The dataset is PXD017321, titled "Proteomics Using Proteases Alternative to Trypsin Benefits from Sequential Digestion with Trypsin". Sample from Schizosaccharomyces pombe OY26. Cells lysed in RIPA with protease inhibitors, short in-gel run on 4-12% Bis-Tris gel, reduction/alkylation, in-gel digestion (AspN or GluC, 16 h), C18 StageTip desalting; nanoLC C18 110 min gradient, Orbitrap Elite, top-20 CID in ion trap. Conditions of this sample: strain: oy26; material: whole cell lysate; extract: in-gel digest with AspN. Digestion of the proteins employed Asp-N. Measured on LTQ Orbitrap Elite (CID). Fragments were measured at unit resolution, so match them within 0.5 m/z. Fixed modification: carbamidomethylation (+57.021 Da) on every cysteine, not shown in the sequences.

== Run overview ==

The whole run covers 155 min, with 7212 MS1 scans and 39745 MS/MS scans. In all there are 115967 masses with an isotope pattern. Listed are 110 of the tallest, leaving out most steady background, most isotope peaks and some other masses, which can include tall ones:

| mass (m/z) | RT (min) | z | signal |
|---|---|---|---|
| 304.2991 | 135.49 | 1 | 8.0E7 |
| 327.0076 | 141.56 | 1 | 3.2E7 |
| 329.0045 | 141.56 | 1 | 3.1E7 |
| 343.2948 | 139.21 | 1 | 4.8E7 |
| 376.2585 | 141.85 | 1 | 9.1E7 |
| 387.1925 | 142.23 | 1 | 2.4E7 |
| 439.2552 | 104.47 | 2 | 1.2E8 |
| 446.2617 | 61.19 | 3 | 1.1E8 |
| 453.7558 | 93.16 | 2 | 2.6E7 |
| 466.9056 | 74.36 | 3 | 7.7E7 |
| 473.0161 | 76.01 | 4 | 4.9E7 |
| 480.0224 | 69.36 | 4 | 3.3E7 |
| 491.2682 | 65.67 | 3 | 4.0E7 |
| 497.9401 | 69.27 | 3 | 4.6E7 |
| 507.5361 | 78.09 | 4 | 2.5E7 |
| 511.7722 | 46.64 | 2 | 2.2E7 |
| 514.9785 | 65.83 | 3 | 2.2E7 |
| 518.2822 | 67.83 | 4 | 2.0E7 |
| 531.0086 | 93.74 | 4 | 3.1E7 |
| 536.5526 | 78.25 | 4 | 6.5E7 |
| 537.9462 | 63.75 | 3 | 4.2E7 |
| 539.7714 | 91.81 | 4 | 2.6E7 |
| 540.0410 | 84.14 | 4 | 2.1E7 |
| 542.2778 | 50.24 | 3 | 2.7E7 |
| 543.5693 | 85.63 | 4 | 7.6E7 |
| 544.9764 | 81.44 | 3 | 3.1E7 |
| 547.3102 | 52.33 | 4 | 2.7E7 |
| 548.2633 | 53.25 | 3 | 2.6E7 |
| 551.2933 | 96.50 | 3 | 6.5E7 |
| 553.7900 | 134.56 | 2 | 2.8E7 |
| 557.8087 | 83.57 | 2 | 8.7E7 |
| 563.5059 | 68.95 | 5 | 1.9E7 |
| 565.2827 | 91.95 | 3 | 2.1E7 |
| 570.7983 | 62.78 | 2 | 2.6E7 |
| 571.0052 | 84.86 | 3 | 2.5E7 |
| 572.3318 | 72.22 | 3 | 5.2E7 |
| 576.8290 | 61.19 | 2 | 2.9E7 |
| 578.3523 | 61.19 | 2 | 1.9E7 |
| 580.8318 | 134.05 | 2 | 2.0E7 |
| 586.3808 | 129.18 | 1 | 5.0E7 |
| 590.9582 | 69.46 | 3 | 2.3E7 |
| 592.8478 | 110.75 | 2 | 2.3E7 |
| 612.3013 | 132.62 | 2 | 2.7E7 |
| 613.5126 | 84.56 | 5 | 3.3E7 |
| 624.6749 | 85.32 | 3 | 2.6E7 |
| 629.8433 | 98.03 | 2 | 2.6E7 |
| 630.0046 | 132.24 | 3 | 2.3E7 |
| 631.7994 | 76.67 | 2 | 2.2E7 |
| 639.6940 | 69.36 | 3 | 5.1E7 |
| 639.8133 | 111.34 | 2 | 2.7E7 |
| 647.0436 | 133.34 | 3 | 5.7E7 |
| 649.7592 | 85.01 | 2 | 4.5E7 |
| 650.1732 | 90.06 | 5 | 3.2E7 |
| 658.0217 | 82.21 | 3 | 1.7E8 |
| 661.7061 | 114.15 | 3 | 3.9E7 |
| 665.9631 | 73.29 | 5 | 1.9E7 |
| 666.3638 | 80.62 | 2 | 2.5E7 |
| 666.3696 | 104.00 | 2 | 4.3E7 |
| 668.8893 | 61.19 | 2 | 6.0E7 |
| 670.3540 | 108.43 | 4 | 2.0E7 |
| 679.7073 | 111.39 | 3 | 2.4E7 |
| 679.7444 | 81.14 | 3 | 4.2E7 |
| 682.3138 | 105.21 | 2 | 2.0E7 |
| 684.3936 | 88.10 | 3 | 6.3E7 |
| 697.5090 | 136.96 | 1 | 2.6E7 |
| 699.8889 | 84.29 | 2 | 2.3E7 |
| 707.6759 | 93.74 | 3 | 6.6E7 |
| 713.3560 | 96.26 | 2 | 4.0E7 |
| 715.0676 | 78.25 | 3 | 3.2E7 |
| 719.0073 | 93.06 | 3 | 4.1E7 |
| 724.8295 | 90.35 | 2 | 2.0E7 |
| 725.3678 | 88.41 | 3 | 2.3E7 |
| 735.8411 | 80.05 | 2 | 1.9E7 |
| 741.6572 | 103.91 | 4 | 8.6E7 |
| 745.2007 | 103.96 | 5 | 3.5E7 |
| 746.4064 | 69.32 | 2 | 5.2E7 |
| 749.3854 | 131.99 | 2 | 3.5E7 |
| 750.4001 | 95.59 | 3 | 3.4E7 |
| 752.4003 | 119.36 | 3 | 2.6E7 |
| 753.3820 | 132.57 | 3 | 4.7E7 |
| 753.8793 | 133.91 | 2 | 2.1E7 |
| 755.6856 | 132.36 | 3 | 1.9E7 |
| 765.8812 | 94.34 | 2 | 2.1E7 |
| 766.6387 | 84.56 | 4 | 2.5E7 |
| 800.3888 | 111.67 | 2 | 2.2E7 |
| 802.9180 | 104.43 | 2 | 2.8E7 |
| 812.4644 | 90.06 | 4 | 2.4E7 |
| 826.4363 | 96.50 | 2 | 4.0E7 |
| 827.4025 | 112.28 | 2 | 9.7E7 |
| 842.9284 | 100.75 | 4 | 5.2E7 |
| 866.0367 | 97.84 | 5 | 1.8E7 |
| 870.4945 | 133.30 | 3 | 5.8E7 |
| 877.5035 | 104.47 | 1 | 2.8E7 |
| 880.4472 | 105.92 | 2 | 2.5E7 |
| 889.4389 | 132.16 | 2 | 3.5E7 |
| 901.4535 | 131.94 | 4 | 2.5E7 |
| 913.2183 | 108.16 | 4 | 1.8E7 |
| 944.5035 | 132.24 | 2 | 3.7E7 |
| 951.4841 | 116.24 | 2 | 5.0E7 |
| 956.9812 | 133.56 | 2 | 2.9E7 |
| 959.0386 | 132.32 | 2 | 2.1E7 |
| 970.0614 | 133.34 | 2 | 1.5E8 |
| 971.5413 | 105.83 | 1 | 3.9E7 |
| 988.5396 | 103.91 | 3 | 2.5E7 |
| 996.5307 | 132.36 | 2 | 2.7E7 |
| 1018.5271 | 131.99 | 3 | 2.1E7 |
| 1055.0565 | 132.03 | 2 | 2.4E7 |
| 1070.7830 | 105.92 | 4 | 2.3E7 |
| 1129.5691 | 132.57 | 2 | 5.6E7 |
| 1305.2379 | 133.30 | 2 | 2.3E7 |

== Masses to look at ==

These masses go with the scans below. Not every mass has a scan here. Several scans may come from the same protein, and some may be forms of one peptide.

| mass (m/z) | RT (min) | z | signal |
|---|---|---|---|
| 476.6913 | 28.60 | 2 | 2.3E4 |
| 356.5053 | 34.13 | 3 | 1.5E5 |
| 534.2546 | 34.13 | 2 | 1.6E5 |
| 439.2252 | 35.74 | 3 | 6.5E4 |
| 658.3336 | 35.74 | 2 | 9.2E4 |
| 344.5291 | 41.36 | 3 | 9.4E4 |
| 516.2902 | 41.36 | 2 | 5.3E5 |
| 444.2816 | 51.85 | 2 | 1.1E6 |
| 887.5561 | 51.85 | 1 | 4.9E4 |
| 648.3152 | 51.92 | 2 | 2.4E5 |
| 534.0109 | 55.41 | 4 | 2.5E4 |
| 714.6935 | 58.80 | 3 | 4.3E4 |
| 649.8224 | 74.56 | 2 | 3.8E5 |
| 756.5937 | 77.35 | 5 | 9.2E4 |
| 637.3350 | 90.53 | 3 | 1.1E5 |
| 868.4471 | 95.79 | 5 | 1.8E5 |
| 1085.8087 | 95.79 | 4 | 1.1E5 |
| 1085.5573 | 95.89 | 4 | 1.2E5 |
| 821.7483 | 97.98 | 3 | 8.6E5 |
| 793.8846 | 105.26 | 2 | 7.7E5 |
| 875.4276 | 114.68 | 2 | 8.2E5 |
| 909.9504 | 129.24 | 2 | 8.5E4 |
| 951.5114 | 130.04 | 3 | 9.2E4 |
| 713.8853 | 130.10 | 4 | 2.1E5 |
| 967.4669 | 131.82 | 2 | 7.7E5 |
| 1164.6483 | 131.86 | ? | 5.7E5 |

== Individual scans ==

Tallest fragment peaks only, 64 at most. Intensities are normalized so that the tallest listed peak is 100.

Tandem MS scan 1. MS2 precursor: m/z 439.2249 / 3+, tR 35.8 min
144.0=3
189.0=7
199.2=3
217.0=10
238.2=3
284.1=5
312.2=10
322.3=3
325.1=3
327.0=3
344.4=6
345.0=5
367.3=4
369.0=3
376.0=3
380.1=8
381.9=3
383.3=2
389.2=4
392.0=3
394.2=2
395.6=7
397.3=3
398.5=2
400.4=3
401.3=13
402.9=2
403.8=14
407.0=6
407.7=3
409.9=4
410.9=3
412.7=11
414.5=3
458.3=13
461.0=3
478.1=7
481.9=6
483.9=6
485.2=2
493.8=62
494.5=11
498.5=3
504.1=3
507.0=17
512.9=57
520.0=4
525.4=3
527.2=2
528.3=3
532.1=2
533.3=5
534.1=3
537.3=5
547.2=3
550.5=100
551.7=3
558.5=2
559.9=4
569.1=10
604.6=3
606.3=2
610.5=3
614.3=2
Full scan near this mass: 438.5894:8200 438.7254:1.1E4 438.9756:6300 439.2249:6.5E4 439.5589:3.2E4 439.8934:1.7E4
Peak annotations: {"b2": 217.0, "b3-H2O": 312.2, "y7^2 or b4": 401.3, "y8^2 or y4-NH3": 458.3, "y9^2": 493.8, "y10^2": 550.5}
ID: DTLANNPDARTK
P(correct): 99%
Source protein: Isocitrate dehydrogenase [NAD] subunit 2, mitochondrial (idh2, Q9USP8)

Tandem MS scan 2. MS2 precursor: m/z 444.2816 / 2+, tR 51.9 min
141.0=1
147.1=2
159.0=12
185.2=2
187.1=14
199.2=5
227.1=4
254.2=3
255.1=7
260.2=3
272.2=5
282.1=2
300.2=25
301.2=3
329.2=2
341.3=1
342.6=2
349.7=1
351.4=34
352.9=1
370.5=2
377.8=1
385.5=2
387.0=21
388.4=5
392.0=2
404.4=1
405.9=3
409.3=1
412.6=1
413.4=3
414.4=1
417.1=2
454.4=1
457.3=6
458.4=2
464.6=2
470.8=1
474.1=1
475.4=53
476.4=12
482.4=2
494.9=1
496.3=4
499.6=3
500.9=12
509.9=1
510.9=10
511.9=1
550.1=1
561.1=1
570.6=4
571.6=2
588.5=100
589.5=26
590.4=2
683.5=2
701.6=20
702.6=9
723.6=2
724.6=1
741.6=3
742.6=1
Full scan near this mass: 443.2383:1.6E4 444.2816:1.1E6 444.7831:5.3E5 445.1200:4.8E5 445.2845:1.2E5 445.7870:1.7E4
Peak annotations: {"a2": 159.0, "b2": 187.1, "y2": 260.2, "a3": 272.2, "b3-H2O": 282.1, "b3": 300.2, "y6^2": 351.4, "y7^2": 387.0, "y3": 388.4, "b4": 413.4, "b4+i": 414.4, "y4-H2O": 457.3, "y4": 475.4, "y4+i": 476.4, "y5-H2O": 570.6, "y5": 588.5, "y5+i": 589.5, "y6": 701.6, "y6+i": 702.6, "b7": 741.6, "b7+i": 742.6}
ID: DAIISKLK
P(correct): 99%
Source protein: Isocitrate dehydrogenase [NAD] subunit 2, mitochondrial (idh2, Q9USP8)

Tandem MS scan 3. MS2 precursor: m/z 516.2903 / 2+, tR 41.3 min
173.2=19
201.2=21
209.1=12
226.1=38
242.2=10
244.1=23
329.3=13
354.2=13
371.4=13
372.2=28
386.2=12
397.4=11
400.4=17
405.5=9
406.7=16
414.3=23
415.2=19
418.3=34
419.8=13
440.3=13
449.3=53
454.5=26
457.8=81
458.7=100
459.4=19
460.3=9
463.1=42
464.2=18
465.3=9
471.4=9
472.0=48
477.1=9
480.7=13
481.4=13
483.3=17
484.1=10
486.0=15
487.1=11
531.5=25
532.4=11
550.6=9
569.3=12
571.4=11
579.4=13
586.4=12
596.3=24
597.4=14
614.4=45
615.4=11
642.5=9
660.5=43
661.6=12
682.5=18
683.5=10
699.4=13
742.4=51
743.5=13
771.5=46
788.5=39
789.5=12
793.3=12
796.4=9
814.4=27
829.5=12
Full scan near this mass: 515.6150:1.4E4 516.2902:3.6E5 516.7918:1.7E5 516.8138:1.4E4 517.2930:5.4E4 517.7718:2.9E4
Peak annotations: {"b2-H2O": 226.1, "b2": 244.1, "b3-H2O": 354.2, "b3": 372.2, "y4": 418.3, "y8^2": 458.7, "b8^2": 472.0, "b4-H2O": 483.3, "y5": 531.5, "y5+i": 532.4, "b5-H2O": 596.3, "b5": 614.4, "b5+i": 615.4, "y6-H2O": 642.5, "y6": 660.5, "y6+i": 661.6, "b6": 742.4, "b6+i": 743.5, "y7": 788.5, "y7+i": 789.5, "b7": 829.5}
ID: DKQELKSIA
P(correct): 99%
Source protein: Ubiquitin-activating enzyme E1 1 (ptr3, O94609)

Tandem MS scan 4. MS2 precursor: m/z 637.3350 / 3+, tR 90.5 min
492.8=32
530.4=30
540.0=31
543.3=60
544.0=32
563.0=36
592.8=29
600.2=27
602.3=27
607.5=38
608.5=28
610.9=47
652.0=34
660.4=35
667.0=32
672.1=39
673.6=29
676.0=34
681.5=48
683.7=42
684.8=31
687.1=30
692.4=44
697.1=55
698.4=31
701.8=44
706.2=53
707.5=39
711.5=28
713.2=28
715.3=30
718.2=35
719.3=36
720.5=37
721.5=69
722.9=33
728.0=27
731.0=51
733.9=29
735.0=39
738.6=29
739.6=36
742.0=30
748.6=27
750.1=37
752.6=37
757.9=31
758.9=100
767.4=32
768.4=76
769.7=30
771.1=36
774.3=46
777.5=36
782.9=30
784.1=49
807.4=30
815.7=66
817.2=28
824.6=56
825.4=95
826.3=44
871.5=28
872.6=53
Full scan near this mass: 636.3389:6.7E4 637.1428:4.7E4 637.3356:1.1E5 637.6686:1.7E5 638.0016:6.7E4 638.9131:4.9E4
Peak annotations: {"b9^2": 492.8, "b10^2": 543.3, "b5": 602.3, "y5": 681.5, "b13^2": 697.1, "b6": 715.3, "y6": 768.4, "y7-H2O": 807.4, "y15^2": 824.6, "y7": 825.4, "y7+i": 826.3, "b8": 871.5}
ID: DFNPKIVGLTGSYEEIK
P(correct): 99%
Source protein: Protein sco1 (sco1, O42899)

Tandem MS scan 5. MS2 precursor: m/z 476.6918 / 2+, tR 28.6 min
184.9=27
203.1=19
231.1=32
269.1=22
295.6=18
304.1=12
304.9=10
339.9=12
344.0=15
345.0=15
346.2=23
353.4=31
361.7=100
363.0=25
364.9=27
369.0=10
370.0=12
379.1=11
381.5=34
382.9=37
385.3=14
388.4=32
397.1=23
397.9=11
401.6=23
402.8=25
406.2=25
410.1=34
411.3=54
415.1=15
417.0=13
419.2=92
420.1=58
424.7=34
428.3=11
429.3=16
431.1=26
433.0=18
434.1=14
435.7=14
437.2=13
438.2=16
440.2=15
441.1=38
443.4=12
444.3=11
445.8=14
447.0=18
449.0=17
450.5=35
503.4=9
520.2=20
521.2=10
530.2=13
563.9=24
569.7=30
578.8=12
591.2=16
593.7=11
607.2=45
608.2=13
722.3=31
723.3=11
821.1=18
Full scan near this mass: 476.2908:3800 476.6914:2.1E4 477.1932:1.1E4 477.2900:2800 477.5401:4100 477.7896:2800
Peak annotations: {"a2": 203.1, "b2": 231.1, "y2": 269.1, "b3": 346.2, "y6^2": 361.7, "y3": 406.2, "b7^2": 411.3, "b4-H2O": 415.1, "y7^2": 419.2, "b4": 433.0, "y4": 520.2, "b5-NH3": 530.2, "y5": 607.2, "y5+i": 608.2, "y6": 722.3, "y6+i": 723.3, "b7": 821.1}
ID: DDDSNHHI
P(correct): 99%
Source protein: Ubiquitin-activating enzyme E1 1 (ptr3, O94609)

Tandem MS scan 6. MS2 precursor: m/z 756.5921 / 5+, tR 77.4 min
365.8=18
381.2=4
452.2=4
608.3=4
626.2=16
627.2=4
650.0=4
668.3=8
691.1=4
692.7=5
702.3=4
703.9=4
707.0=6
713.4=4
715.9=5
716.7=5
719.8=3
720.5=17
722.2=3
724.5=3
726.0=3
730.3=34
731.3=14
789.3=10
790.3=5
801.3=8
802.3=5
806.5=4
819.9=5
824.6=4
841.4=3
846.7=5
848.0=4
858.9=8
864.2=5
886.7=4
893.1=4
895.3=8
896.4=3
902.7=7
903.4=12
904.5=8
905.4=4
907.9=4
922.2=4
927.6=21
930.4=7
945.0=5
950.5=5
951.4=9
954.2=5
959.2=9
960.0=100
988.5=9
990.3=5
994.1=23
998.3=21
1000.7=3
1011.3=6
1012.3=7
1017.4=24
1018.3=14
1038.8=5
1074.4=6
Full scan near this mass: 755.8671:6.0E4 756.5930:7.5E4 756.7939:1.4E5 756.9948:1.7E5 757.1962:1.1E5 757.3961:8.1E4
Peak annotations: {"y7^2": 365.8, "b6-H2O": 608.3, "b6": 626.2, "b6+i": 627.2, "y7": 730.3, "y7+i": 731.3, "b7": 789.3, "b7+i": 790.3, "y8": 801.3, "y8+i": 802.3, "b8": 903.4, "b8+i": 904.5, "y9": 930.4, "y27^3": 960.0, "b28^3": 1017.4}
ID: ERVLAGYNPPPFAPKSGIKIQVNENEEAPETAANK
P(correct): 90%
Source protein: Ubiquitin-activating enzyme E1 1 (ptr3, O94609)

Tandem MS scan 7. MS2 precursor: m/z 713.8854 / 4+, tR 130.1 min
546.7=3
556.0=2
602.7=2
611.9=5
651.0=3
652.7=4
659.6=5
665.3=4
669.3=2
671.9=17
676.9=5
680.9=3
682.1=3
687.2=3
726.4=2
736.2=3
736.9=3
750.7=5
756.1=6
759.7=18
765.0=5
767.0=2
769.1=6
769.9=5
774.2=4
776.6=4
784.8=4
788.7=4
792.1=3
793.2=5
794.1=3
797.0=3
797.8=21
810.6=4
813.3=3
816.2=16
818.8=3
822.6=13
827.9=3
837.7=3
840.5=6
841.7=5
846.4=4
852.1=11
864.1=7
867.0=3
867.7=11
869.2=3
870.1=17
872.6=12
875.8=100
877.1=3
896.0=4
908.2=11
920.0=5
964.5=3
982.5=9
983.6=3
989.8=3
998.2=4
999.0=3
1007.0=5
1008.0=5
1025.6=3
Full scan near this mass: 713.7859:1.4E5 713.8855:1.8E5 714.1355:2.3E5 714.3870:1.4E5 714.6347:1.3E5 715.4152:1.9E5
Peak annotations: {"y18^3": 671.9, "b8": 726.4, "y13^2 or b16-H2O^2": 759.7, "y14^2": 816.2, "b9-H2O": 822.6, "b9": 840.5, "y24^3": 852.1, "y15^2": 872.6, "y25^3": 875.8, "y16^2": 908.2, "y8-H2O": 982.5, "y8-H2O+i": 983.6}
ID: DIAGKGLANPTALLLSSVMMLKHMNLN
P(correct): 90%
Source protein: Isocitrate dehydrogenase [NAD] subunit 2, mitochondrial (idh2, Q9USP8)

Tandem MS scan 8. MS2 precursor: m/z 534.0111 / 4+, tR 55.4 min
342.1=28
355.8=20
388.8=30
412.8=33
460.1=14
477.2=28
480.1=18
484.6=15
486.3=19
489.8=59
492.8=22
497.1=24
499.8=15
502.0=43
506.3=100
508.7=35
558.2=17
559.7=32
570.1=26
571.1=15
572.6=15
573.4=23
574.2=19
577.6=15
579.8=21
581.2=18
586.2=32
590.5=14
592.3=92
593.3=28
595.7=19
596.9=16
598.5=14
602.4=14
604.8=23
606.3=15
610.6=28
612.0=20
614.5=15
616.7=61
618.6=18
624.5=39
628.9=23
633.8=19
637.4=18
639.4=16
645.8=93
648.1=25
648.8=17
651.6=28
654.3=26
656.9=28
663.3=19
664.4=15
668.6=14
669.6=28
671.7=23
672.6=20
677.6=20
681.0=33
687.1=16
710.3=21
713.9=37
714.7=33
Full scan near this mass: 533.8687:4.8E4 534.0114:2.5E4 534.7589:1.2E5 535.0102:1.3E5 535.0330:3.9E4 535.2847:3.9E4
Peak annotations: none
ID: unassigned

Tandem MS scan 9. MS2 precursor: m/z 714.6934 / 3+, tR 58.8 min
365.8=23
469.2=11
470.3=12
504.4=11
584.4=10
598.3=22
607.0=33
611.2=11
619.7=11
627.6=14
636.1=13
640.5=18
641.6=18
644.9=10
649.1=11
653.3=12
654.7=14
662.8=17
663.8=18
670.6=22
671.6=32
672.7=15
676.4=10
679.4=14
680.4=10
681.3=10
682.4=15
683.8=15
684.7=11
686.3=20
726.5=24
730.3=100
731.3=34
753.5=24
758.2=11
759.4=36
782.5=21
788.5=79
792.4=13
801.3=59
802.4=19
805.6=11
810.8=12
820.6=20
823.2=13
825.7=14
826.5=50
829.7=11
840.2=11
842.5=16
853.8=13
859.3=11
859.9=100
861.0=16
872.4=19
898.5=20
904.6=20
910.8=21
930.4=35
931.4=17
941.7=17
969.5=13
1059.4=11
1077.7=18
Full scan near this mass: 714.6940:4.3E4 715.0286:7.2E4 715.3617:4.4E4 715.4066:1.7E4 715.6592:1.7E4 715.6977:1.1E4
Compared with scan 6, the neutral mass is about 1636.87 Da lighter. Recurring here: scan 6's y7, y7^2, y8 and y9.
Peak annotations: {"y7^2": 365.8, "y5": 504.4, "b11^2": 607.0, "b12^2": 671.6, "b7": 726.5, "y7": 730.3, "y7+i": 731.3, "y14^2": 758.2, "y8": 801.3, "y8+i": 802.4, "y9": 930.4, "y9+i": 931.4, "b18^2": 941.7, "b9": 969.5, "y10": 1059.4}
ID: SGIKIQVNENEEAPETAANK
P(correct): 99%
Source protein: Ubiquitin-activating enzyme E1 1 (ptr3, O94609)

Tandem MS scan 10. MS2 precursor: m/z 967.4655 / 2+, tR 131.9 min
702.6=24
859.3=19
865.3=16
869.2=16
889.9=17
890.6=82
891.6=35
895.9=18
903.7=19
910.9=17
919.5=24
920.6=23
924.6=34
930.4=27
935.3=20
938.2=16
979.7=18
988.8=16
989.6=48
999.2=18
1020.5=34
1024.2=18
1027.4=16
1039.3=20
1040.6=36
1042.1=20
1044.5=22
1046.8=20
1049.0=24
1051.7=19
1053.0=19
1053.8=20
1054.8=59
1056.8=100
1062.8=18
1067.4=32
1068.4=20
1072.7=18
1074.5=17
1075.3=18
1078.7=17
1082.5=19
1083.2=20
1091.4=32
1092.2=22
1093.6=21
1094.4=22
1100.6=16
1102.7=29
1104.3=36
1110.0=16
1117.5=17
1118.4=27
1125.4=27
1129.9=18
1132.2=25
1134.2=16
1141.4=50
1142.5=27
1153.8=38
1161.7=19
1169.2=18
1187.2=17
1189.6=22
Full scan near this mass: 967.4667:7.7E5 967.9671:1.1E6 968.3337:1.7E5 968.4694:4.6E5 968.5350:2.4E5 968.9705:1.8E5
Peak annotations: {"y7": 890.6, "y7+i": 891.6, "y8": 989.6, "b10": 1044.5, "y9": 1118.4, "b11": 1141.4, "b11+i": 1142.5}
ID: DDANGEDVEVPFICIKL
P(correct): 90%
Source protein: Ubiquitin-activating enzyme E1 1 (ptr3, O94609)

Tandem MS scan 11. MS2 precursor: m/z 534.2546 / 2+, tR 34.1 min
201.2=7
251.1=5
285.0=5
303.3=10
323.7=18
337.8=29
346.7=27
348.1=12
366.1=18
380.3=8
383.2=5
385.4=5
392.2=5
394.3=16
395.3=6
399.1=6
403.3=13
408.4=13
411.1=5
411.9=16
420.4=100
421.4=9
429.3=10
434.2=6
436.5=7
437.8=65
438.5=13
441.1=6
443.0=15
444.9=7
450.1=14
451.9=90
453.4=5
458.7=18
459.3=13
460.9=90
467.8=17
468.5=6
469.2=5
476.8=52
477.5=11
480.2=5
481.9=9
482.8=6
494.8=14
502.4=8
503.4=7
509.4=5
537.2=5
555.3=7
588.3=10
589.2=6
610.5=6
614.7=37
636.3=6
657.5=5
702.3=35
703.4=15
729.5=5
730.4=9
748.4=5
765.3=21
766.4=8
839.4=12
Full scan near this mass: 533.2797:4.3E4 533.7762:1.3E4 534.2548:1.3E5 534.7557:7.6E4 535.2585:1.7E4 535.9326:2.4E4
Peak annotations: {"a2": 201.2, "y2": 303.3, "b3-H2O": 348.1, "b3": 366.1, "y6^2": 420.4, "b7^2": 451.9, "y7^2": 476.8, "b4": 480.2, "y4": 588.3, "b5": 636.3, "y5": 702.3, "y5+i": 703.4, "b6-NH3": 748.4, "b6": 765.3, "b6+i": 766.4, "y6": 839.4}
ID: DIHNREHF
P(correct): 99%
Source protein: Ubiquitin-activating enzyme E1 1 (ptr3, O94609)

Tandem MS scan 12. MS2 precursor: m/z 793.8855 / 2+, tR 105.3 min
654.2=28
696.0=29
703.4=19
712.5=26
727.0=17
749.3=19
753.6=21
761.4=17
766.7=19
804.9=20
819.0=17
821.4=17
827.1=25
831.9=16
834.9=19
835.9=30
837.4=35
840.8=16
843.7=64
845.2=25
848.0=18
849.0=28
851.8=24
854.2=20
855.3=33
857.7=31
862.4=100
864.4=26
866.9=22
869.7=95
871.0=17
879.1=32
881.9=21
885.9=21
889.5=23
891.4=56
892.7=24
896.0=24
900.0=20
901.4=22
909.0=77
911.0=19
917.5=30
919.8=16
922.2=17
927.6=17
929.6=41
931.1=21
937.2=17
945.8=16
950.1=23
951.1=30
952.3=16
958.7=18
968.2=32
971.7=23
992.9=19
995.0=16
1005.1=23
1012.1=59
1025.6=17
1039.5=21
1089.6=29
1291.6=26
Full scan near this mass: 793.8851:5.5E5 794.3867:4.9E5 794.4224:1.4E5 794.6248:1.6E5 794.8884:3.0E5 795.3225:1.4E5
Peak annotations: {"y5": 654.2, "y6-H2O": 749.3, "y8": 968.2, "y9": 1039.5, "b10": 1089.6, "b12": 1291.6}
ID: DFITAASNLRAMNY
P(correct): 90%
Source protein: Ubiquitin-activating enzyme E1 1 (ptr3, O94609)

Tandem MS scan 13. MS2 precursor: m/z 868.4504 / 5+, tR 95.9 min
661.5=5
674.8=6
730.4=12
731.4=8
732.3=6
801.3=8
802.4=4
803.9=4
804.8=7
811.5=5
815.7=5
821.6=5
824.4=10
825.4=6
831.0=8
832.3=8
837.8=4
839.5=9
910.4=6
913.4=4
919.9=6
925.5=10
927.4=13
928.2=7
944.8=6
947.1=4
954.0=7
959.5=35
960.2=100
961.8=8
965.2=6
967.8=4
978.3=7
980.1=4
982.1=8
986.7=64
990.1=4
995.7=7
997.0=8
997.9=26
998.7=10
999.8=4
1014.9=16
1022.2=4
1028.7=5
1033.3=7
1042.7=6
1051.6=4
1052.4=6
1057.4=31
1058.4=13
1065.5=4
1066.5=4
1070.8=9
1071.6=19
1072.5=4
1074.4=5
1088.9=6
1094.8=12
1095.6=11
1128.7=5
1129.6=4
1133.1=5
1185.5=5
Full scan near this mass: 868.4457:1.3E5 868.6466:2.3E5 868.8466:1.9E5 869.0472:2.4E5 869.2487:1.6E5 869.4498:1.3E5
Relative to scan 6, this peptide measures about 559.29 Da heavier. Recurring here: scan 6's y7, y8 and y27^3. Moved by the same mass: that scan's b6 to 1185.5 (b11 here).
Peak annotations: {"y7": 730.4, "y8": 801.3, "y8+i": 802.4, "b8-NH3 or y26^3": 927.4, "y27^3": 959.5, "b18^2": 986.7, "b9": 1057.4, "b9+i": 1058.4, "y20^2": 1071.6, "y31^3": 1094.8, "b10": 1128.7, "b10+i": 1129.6, "b11": 1185.5}
ID: DPAIYERVLAGYNPPPFAPKSGIKIQVNENEEAPETAANK
P(correct): 90%
Source protein: Ubiquitin-activating enzyme E1 1 (ptr3, O94609)

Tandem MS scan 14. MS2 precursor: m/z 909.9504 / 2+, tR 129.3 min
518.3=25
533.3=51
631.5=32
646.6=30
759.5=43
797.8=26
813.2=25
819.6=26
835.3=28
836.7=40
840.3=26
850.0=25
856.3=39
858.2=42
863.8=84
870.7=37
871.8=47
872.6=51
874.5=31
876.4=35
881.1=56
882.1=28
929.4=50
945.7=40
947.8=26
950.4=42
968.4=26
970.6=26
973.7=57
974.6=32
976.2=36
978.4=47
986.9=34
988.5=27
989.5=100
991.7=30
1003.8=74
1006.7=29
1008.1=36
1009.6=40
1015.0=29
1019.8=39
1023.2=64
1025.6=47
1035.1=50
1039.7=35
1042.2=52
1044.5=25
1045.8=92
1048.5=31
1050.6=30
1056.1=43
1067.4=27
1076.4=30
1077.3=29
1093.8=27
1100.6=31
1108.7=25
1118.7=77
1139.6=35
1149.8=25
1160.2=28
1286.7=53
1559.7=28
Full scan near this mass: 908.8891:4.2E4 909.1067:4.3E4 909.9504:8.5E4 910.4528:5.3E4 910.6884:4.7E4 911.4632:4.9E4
Relative to scan 10, the neutral mass is about 115.03 Da lighter. The peaks in common include that scan's y8 and y9. Moved by the same mass: scan 10's b10 to 929.4 (b9 here).
Peak annotations: {"y4": 533.3, "y5": 646.6, "b8-NH3": 813.2, "b9": 929.4, "y8": 989.5, "y9": 1118.7, "b12": 1286.7, "b14": 1559.7}
ID: DANGEDVEVPFICIKL
P(correct): 90%
Source protein: Ubiquitin-activating enzyme E1 1 (ptr3, O94609)

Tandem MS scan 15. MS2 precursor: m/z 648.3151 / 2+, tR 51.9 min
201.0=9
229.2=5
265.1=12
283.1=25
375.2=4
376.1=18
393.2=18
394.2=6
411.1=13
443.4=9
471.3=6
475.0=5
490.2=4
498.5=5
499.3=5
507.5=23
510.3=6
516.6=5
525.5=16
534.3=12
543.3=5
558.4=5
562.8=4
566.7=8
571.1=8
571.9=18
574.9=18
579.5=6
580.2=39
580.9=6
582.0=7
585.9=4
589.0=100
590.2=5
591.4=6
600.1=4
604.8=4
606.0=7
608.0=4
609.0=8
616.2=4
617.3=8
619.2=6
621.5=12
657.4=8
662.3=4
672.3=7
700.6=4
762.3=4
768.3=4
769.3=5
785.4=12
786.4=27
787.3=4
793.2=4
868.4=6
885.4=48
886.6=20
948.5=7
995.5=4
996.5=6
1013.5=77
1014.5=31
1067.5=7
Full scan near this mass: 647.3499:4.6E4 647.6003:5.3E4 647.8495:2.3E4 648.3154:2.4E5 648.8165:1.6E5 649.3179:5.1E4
Peak annotations: {"a2": 201.0, "b2": 229.2, "y2-H2O": 265.1, "y2": 283.1, "y3-H2O": 393.2, "y3-H2O+i": 394.2, "y3": 411.1, "b5": 471.3, "y4": 510.3, "y10^2": 534.3, "b6": 558.4, "b11^2": 589.0, "b7": 672.3, "b8-H2O": 768.3, "b8-NH3": 769.3, "b8": 786.4, "b8+i": 787.3, "b9-NH3": 868.4, "b9": 885.4, "b9+i": 886.6, "b10-H2O": 995.5, "b10-NH3": 996.5, "b10": 1013.5, "b10+i": 1014.5, "y10": 1067.5}
ID: DLGGKSNNVQYT
P(correct): 99%
Source protein: Isocitrate dehydrogenase [NAD] subunit 2, mitochondrial (idh2, Q9USP8)

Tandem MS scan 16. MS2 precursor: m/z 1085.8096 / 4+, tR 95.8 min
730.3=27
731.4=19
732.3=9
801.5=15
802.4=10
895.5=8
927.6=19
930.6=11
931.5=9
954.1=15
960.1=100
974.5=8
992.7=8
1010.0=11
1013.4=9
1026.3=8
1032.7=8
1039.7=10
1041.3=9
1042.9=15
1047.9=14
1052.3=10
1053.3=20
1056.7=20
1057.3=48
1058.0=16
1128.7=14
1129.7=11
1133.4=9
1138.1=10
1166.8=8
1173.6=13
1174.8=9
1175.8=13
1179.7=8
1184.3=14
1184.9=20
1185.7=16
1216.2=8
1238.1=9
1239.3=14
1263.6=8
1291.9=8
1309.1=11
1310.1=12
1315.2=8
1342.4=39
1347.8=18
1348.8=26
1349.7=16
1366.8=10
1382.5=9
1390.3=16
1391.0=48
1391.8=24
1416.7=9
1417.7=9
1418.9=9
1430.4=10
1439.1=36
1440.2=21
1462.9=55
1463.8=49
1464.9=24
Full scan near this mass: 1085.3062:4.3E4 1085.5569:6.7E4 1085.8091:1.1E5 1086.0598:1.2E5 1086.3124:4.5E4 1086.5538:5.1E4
Peak annotations: {"y7": 730.3, "y8": 801.5, "y8+i": 802.4, "y9": 930.6, "b9-H2O": 1039.7, "b10": 1128.7, "b10+i": 1129.7, "y11": 1173.6, "y11+i": 1174.8, "y22^2": 1184.3, "b24^2": 1291.9, "b12": 1348.8, "b12+i": 1349.7, "y26^2": 1390.3, "y13": 1416.7, "y13+i": 1417.7, "y27^2": 1439.1, "b13": 1462.9, "b13+i": 1463.8}
ID: DPAIYERVLAGYNPPPFAPKSGIKIQVNENEEAPETAANK at M+2
P(correct): 85%
Other candidates: other [15%]
Source protein: Ubiquitin-activating enzyme E1 1 (ptr3, O94609)

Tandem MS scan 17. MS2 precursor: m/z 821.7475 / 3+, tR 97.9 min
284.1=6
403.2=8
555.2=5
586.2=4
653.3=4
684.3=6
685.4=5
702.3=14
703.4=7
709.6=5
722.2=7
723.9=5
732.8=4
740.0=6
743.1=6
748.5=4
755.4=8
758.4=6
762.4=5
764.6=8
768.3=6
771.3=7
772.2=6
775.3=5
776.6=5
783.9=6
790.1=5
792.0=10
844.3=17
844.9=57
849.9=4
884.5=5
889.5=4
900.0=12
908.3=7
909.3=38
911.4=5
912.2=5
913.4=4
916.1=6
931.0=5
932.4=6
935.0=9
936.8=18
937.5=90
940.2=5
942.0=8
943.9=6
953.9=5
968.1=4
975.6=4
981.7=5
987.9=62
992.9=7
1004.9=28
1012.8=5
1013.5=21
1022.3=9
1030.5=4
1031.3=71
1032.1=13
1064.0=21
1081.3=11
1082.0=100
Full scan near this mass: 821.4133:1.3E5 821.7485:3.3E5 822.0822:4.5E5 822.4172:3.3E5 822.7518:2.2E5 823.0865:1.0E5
Peak annotations: {"b3-H2O": 284.1, "b4": 403.2, "b8-H2O": 758.4, "y15^2": 844.9, "y17^2": 937.5, "y18^2": 987.9, "y19-H2O^2": 1022.3, "y19^2": 1031.3, "y20^2": 1082.0}
ID: DSVTSTGQPFWSGPKRAPTPLSF
P(correct): 90%
Source protein: Ubiquitin-activating enzyme E1 1 (ptr3, O94609)

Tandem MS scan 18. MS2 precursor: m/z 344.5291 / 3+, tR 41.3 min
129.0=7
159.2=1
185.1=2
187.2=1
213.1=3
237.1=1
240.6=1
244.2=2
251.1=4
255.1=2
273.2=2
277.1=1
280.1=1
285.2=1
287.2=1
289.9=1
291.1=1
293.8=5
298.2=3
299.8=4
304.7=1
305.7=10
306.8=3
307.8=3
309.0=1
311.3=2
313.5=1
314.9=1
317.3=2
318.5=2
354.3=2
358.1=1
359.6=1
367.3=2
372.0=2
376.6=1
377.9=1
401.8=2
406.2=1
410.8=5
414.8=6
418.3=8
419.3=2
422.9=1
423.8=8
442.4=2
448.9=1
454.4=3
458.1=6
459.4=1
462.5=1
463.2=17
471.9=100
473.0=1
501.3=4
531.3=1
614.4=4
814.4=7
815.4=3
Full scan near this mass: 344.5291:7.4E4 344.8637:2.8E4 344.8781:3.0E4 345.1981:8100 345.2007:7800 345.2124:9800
The same neutral mass as scan 3, at another charge and at about the same time. Recurring here: scan 3's b2, b5, b8^2 and y4.
Peak annotations: {"b2": 244.2, "b4^2": 251.1, "b5^2": 307.8, "b3-H2O": 354.3, "y4": 418.3, "y4+i": 419.3, "b8-H2O^2 or b8-NH3^2": 463.2, "b8^2": 471.9, "b4": 501.3, "b5": 614.4}
ID: DKQELKSIA
P(correct): 99%
Source protein: Ubiquitin-activating enzyme E1 1 (ptr3, O94609)

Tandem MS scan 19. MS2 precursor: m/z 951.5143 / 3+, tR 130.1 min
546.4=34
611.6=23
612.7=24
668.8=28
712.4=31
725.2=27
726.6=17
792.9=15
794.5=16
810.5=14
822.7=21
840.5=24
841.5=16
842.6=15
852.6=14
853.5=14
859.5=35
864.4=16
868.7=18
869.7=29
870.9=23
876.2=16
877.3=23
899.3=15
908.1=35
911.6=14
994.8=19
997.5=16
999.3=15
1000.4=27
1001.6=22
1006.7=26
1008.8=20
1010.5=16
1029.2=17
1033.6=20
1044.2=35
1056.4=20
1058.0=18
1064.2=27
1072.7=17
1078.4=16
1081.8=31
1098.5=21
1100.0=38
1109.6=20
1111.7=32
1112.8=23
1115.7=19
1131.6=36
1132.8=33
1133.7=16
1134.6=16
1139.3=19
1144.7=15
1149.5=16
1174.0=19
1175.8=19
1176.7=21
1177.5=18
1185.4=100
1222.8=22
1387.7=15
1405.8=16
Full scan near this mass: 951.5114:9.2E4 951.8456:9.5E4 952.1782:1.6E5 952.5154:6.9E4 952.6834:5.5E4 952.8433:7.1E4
Same neutral mass as scan 7, in a different charge state and at about the same time. Shared peaks include scan 7's b8, b9 and y16^2.
Peak annotations: {"b14^2": 668.8, "b15^2": 725.2, "b8": 726.6, "b9": 840.5, "b9+i": 841.5, "y16^2": 908.1, "y8": 1000.4, "y19^2": 1064.2, "y20^2": 1100.0, "b12": 1109.6, "y9": 1131.6, "b13": 1222.8, "y12-NH3": 1387.7}
ID: DIAGKGLANPTALLLSSVMMLKHMNLN
P(correct): 90%
Source protein: Isocitrate dehydrogenase [NAD] subunit 2, mitochondrial (idh2, Q9USP8)

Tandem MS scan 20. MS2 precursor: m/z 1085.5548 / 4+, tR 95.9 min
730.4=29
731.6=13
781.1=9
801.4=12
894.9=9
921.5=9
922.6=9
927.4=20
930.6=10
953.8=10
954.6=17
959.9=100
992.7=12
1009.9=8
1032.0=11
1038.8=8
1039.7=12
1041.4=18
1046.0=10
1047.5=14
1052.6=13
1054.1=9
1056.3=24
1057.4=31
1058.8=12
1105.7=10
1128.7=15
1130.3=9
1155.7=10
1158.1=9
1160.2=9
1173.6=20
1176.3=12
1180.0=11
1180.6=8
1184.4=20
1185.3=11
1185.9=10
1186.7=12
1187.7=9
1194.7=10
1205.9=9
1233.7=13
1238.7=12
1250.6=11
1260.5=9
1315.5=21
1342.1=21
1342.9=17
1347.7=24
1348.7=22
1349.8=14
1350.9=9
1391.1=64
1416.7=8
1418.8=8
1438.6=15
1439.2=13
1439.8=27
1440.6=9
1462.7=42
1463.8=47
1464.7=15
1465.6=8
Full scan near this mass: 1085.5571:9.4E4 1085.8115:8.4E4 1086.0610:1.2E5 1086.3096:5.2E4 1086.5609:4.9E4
Peak annotations: {"y7": 730.4, "y7+i": 731.6, "y8": 801.4, "y9": 930.6, "y27^3": 959.9, "b9": 1057.4, "b10": 1128.7, "y11": 1173.6, "y26^2": 1391.1, "y13": 1416.7, "y27^2": 1439.2, "b13 or b27^2": 1462.7}
ID: DPAIYERVLAGYNPPPFAPKSGIKIQ(+0.98)VNENEEAPETAANK
P(correct): 25%
Other candidates: DPAIYERVLAGYNPPPFAPKSGIKIQVNENEEAPETAANK at M+1 [20%]; DPAIYERVLAGYNPPPFAPKSGIKIQVN(+0.98)ENEEAPETAANK [15%]; DPAIYERVLAGYNPPPFAPKSGIKIQVNEN(+0.98)EEAPETAANK [5%]; other [35%]
Source protein: Ubiquitin-activating enzyme E1 1 (ptr3, O94609), if the peptide is right

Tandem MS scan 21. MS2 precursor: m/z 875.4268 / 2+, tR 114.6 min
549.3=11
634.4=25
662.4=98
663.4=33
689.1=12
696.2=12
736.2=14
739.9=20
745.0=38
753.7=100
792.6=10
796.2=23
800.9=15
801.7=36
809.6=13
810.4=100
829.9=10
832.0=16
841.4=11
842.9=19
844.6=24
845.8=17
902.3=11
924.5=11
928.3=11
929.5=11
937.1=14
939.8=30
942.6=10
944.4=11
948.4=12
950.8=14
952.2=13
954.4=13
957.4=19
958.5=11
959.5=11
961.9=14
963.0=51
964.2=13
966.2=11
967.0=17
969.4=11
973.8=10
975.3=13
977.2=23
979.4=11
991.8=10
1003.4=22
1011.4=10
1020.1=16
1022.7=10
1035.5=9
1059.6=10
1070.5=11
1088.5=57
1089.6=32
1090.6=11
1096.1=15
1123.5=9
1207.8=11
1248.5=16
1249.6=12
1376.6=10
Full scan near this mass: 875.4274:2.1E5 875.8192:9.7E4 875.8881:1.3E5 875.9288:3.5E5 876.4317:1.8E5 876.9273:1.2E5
Peak annotations: {"b4": 549.3, "a5": 634.4, "b5": 662.4, "b5+i": 663.4, "b12^2": 753.7, "y9-H2O": 1070.5, "y9": 1088.5, "y9+i": 1089.6, "b10": 1248.5, "b10+i": 1249.6, "b11": 1376.6}
ID: DRYNLPDCTLQELI
P(correct): 95%
Source protein: Ubiquitin-activating enzyme E1 1 (ptr3, O94609)

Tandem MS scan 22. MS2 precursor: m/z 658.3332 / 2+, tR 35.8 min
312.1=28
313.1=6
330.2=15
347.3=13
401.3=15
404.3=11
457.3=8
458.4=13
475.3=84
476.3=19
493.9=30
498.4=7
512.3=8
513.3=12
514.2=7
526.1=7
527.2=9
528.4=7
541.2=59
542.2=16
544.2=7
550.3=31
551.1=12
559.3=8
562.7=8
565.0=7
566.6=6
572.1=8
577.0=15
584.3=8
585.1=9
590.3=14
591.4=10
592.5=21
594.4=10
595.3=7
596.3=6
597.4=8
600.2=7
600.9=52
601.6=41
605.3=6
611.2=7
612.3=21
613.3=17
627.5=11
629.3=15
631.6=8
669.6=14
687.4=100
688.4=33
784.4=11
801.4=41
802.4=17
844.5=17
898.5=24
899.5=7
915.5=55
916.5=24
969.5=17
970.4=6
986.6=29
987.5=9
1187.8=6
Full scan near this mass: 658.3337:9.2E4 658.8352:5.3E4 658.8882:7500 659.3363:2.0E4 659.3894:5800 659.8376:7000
Peak annotations: {"b3-H2O": 312.1, "b3": 330.2, "b4": 401.3, "y3": 404.3, "y4-H2O": 457.3, "y8^2": 458.4, "y4": 475.3, "y4+i": 476.3, "y9^2": 493.9, "b5-NH3": 498.4, "y10^2": 550.3, "y5": 590.3, "y11^2": 600.9, "b6-H2O": 611.2, "b6-NH3": 612.3, "b6": 629.3, "y6": 687.4, "y6+i": 688.4, "y7-NH3": 784.4, "y7": 801.4, "y7+i": 802.4, "y8-NH3": 898.5, "y8-NH3+i": 899.5, "y8": 915.5, "y8+i": 916.5, "y9-NH3": 969.5, "y9-NH3+i": 970.4, "y9": 986.6, "y9+i": 987.5}
ID: DTLANNPDARTK
P(correct): 99%
Source protein: Isocitrate dehydrogenase [NAD] subunit 2, mitochondrial (idh2, Q9USP8)

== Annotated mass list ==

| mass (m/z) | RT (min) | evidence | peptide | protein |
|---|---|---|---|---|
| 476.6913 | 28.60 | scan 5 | DDDSNHHI | ptr3 |
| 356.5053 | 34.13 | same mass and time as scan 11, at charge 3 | DIHNREHF | ptr3 |
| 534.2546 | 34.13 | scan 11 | DIHNREHF | ptr3 |
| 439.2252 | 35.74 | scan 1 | DTLANNPDARTK | idh2 |
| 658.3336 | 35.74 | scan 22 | DTLANNPDARTK | idh2 |
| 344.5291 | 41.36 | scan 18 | DKQELKSIA | ptr3 |
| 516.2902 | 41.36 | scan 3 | DKQELKSIA | ptr3 |
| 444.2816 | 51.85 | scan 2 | DAIISKLK | idh2 |
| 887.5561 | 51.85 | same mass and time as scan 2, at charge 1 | DAIISKLK | idh2 |
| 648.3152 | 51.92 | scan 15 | DLGGKSNNVQYT | idh2 |
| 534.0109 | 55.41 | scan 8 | not assigned | - |
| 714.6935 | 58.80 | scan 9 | SGIKIQVNENEEAPETAANK | ptr3 |
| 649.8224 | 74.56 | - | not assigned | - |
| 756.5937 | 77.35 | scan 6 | ERVLAGYNPPPFAPKSGIKIQVNENEEAPETAANK | ptr3 |
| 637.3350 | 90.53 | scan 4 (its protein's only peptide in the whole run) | DFNPKIVGLTGSYEEIK | sco1 (rests on one peptide) |
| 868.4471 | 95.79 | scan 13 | DPAIYERVLAGYNPPPFAPKSGIKIQVNENEEAPETAANK | ptr3 |
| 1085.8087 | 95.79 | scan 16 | DPAIYERVLAGYNPPPFAPKSGIKIQVNENEEAPETAANK at M+2 | ptr3 |
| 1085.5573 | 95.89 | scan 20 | DPAIYERVLAGYNPPPFAPKSGIKIQ(+0.98)VNENEEAPETAANK (only a guess) | ptr3, if the peptide is right |
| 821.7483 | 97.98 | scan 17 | DSVTSTGQPFWSGPKRAPTPLSF | ptr3 |
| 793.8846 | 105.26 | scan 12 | DFITAASNLRAMNY | ptr3 |
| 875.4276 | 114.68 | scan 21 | DRYNLPDCTLQELI | ptr3 |
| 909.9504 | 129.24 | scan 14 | DANGEDVEVPFICIKL | ptr3 |
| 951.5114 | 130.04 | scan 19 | DIAGKGLANPTALLLSSVMMLKHMNLN | idh2 |
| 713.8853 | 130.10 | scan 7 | DIAGKGLANPTALLLSSVMMLKHMNLN | idh2 |
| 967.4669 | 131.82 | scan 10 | DDANGEDVEVPFICIKL | ptr3 |
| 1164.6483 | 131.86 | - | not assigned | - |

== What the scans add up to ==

- Scans 1, 2, 7, 15, 19 and 22: 4 peptides of Isocitrate dehydrogenase [NAD] subunit 2, mitochondrial (idh2, Q9USP8). These scans cover residues 310-336 and 348-379 of its 379 residues.
- Scans 3, 5, 6, 9, 10, 11, 12, 13, 14, 16, 17, 18 and 21: 11 peptides of Ubiquitin-activating enzyme E1 1 (ptr3, O94609). These scans cover residues 692-722, 743-791, 813-834, 918-931 and 996-1012 of its 1012 residues. Scan 20 may belong here too.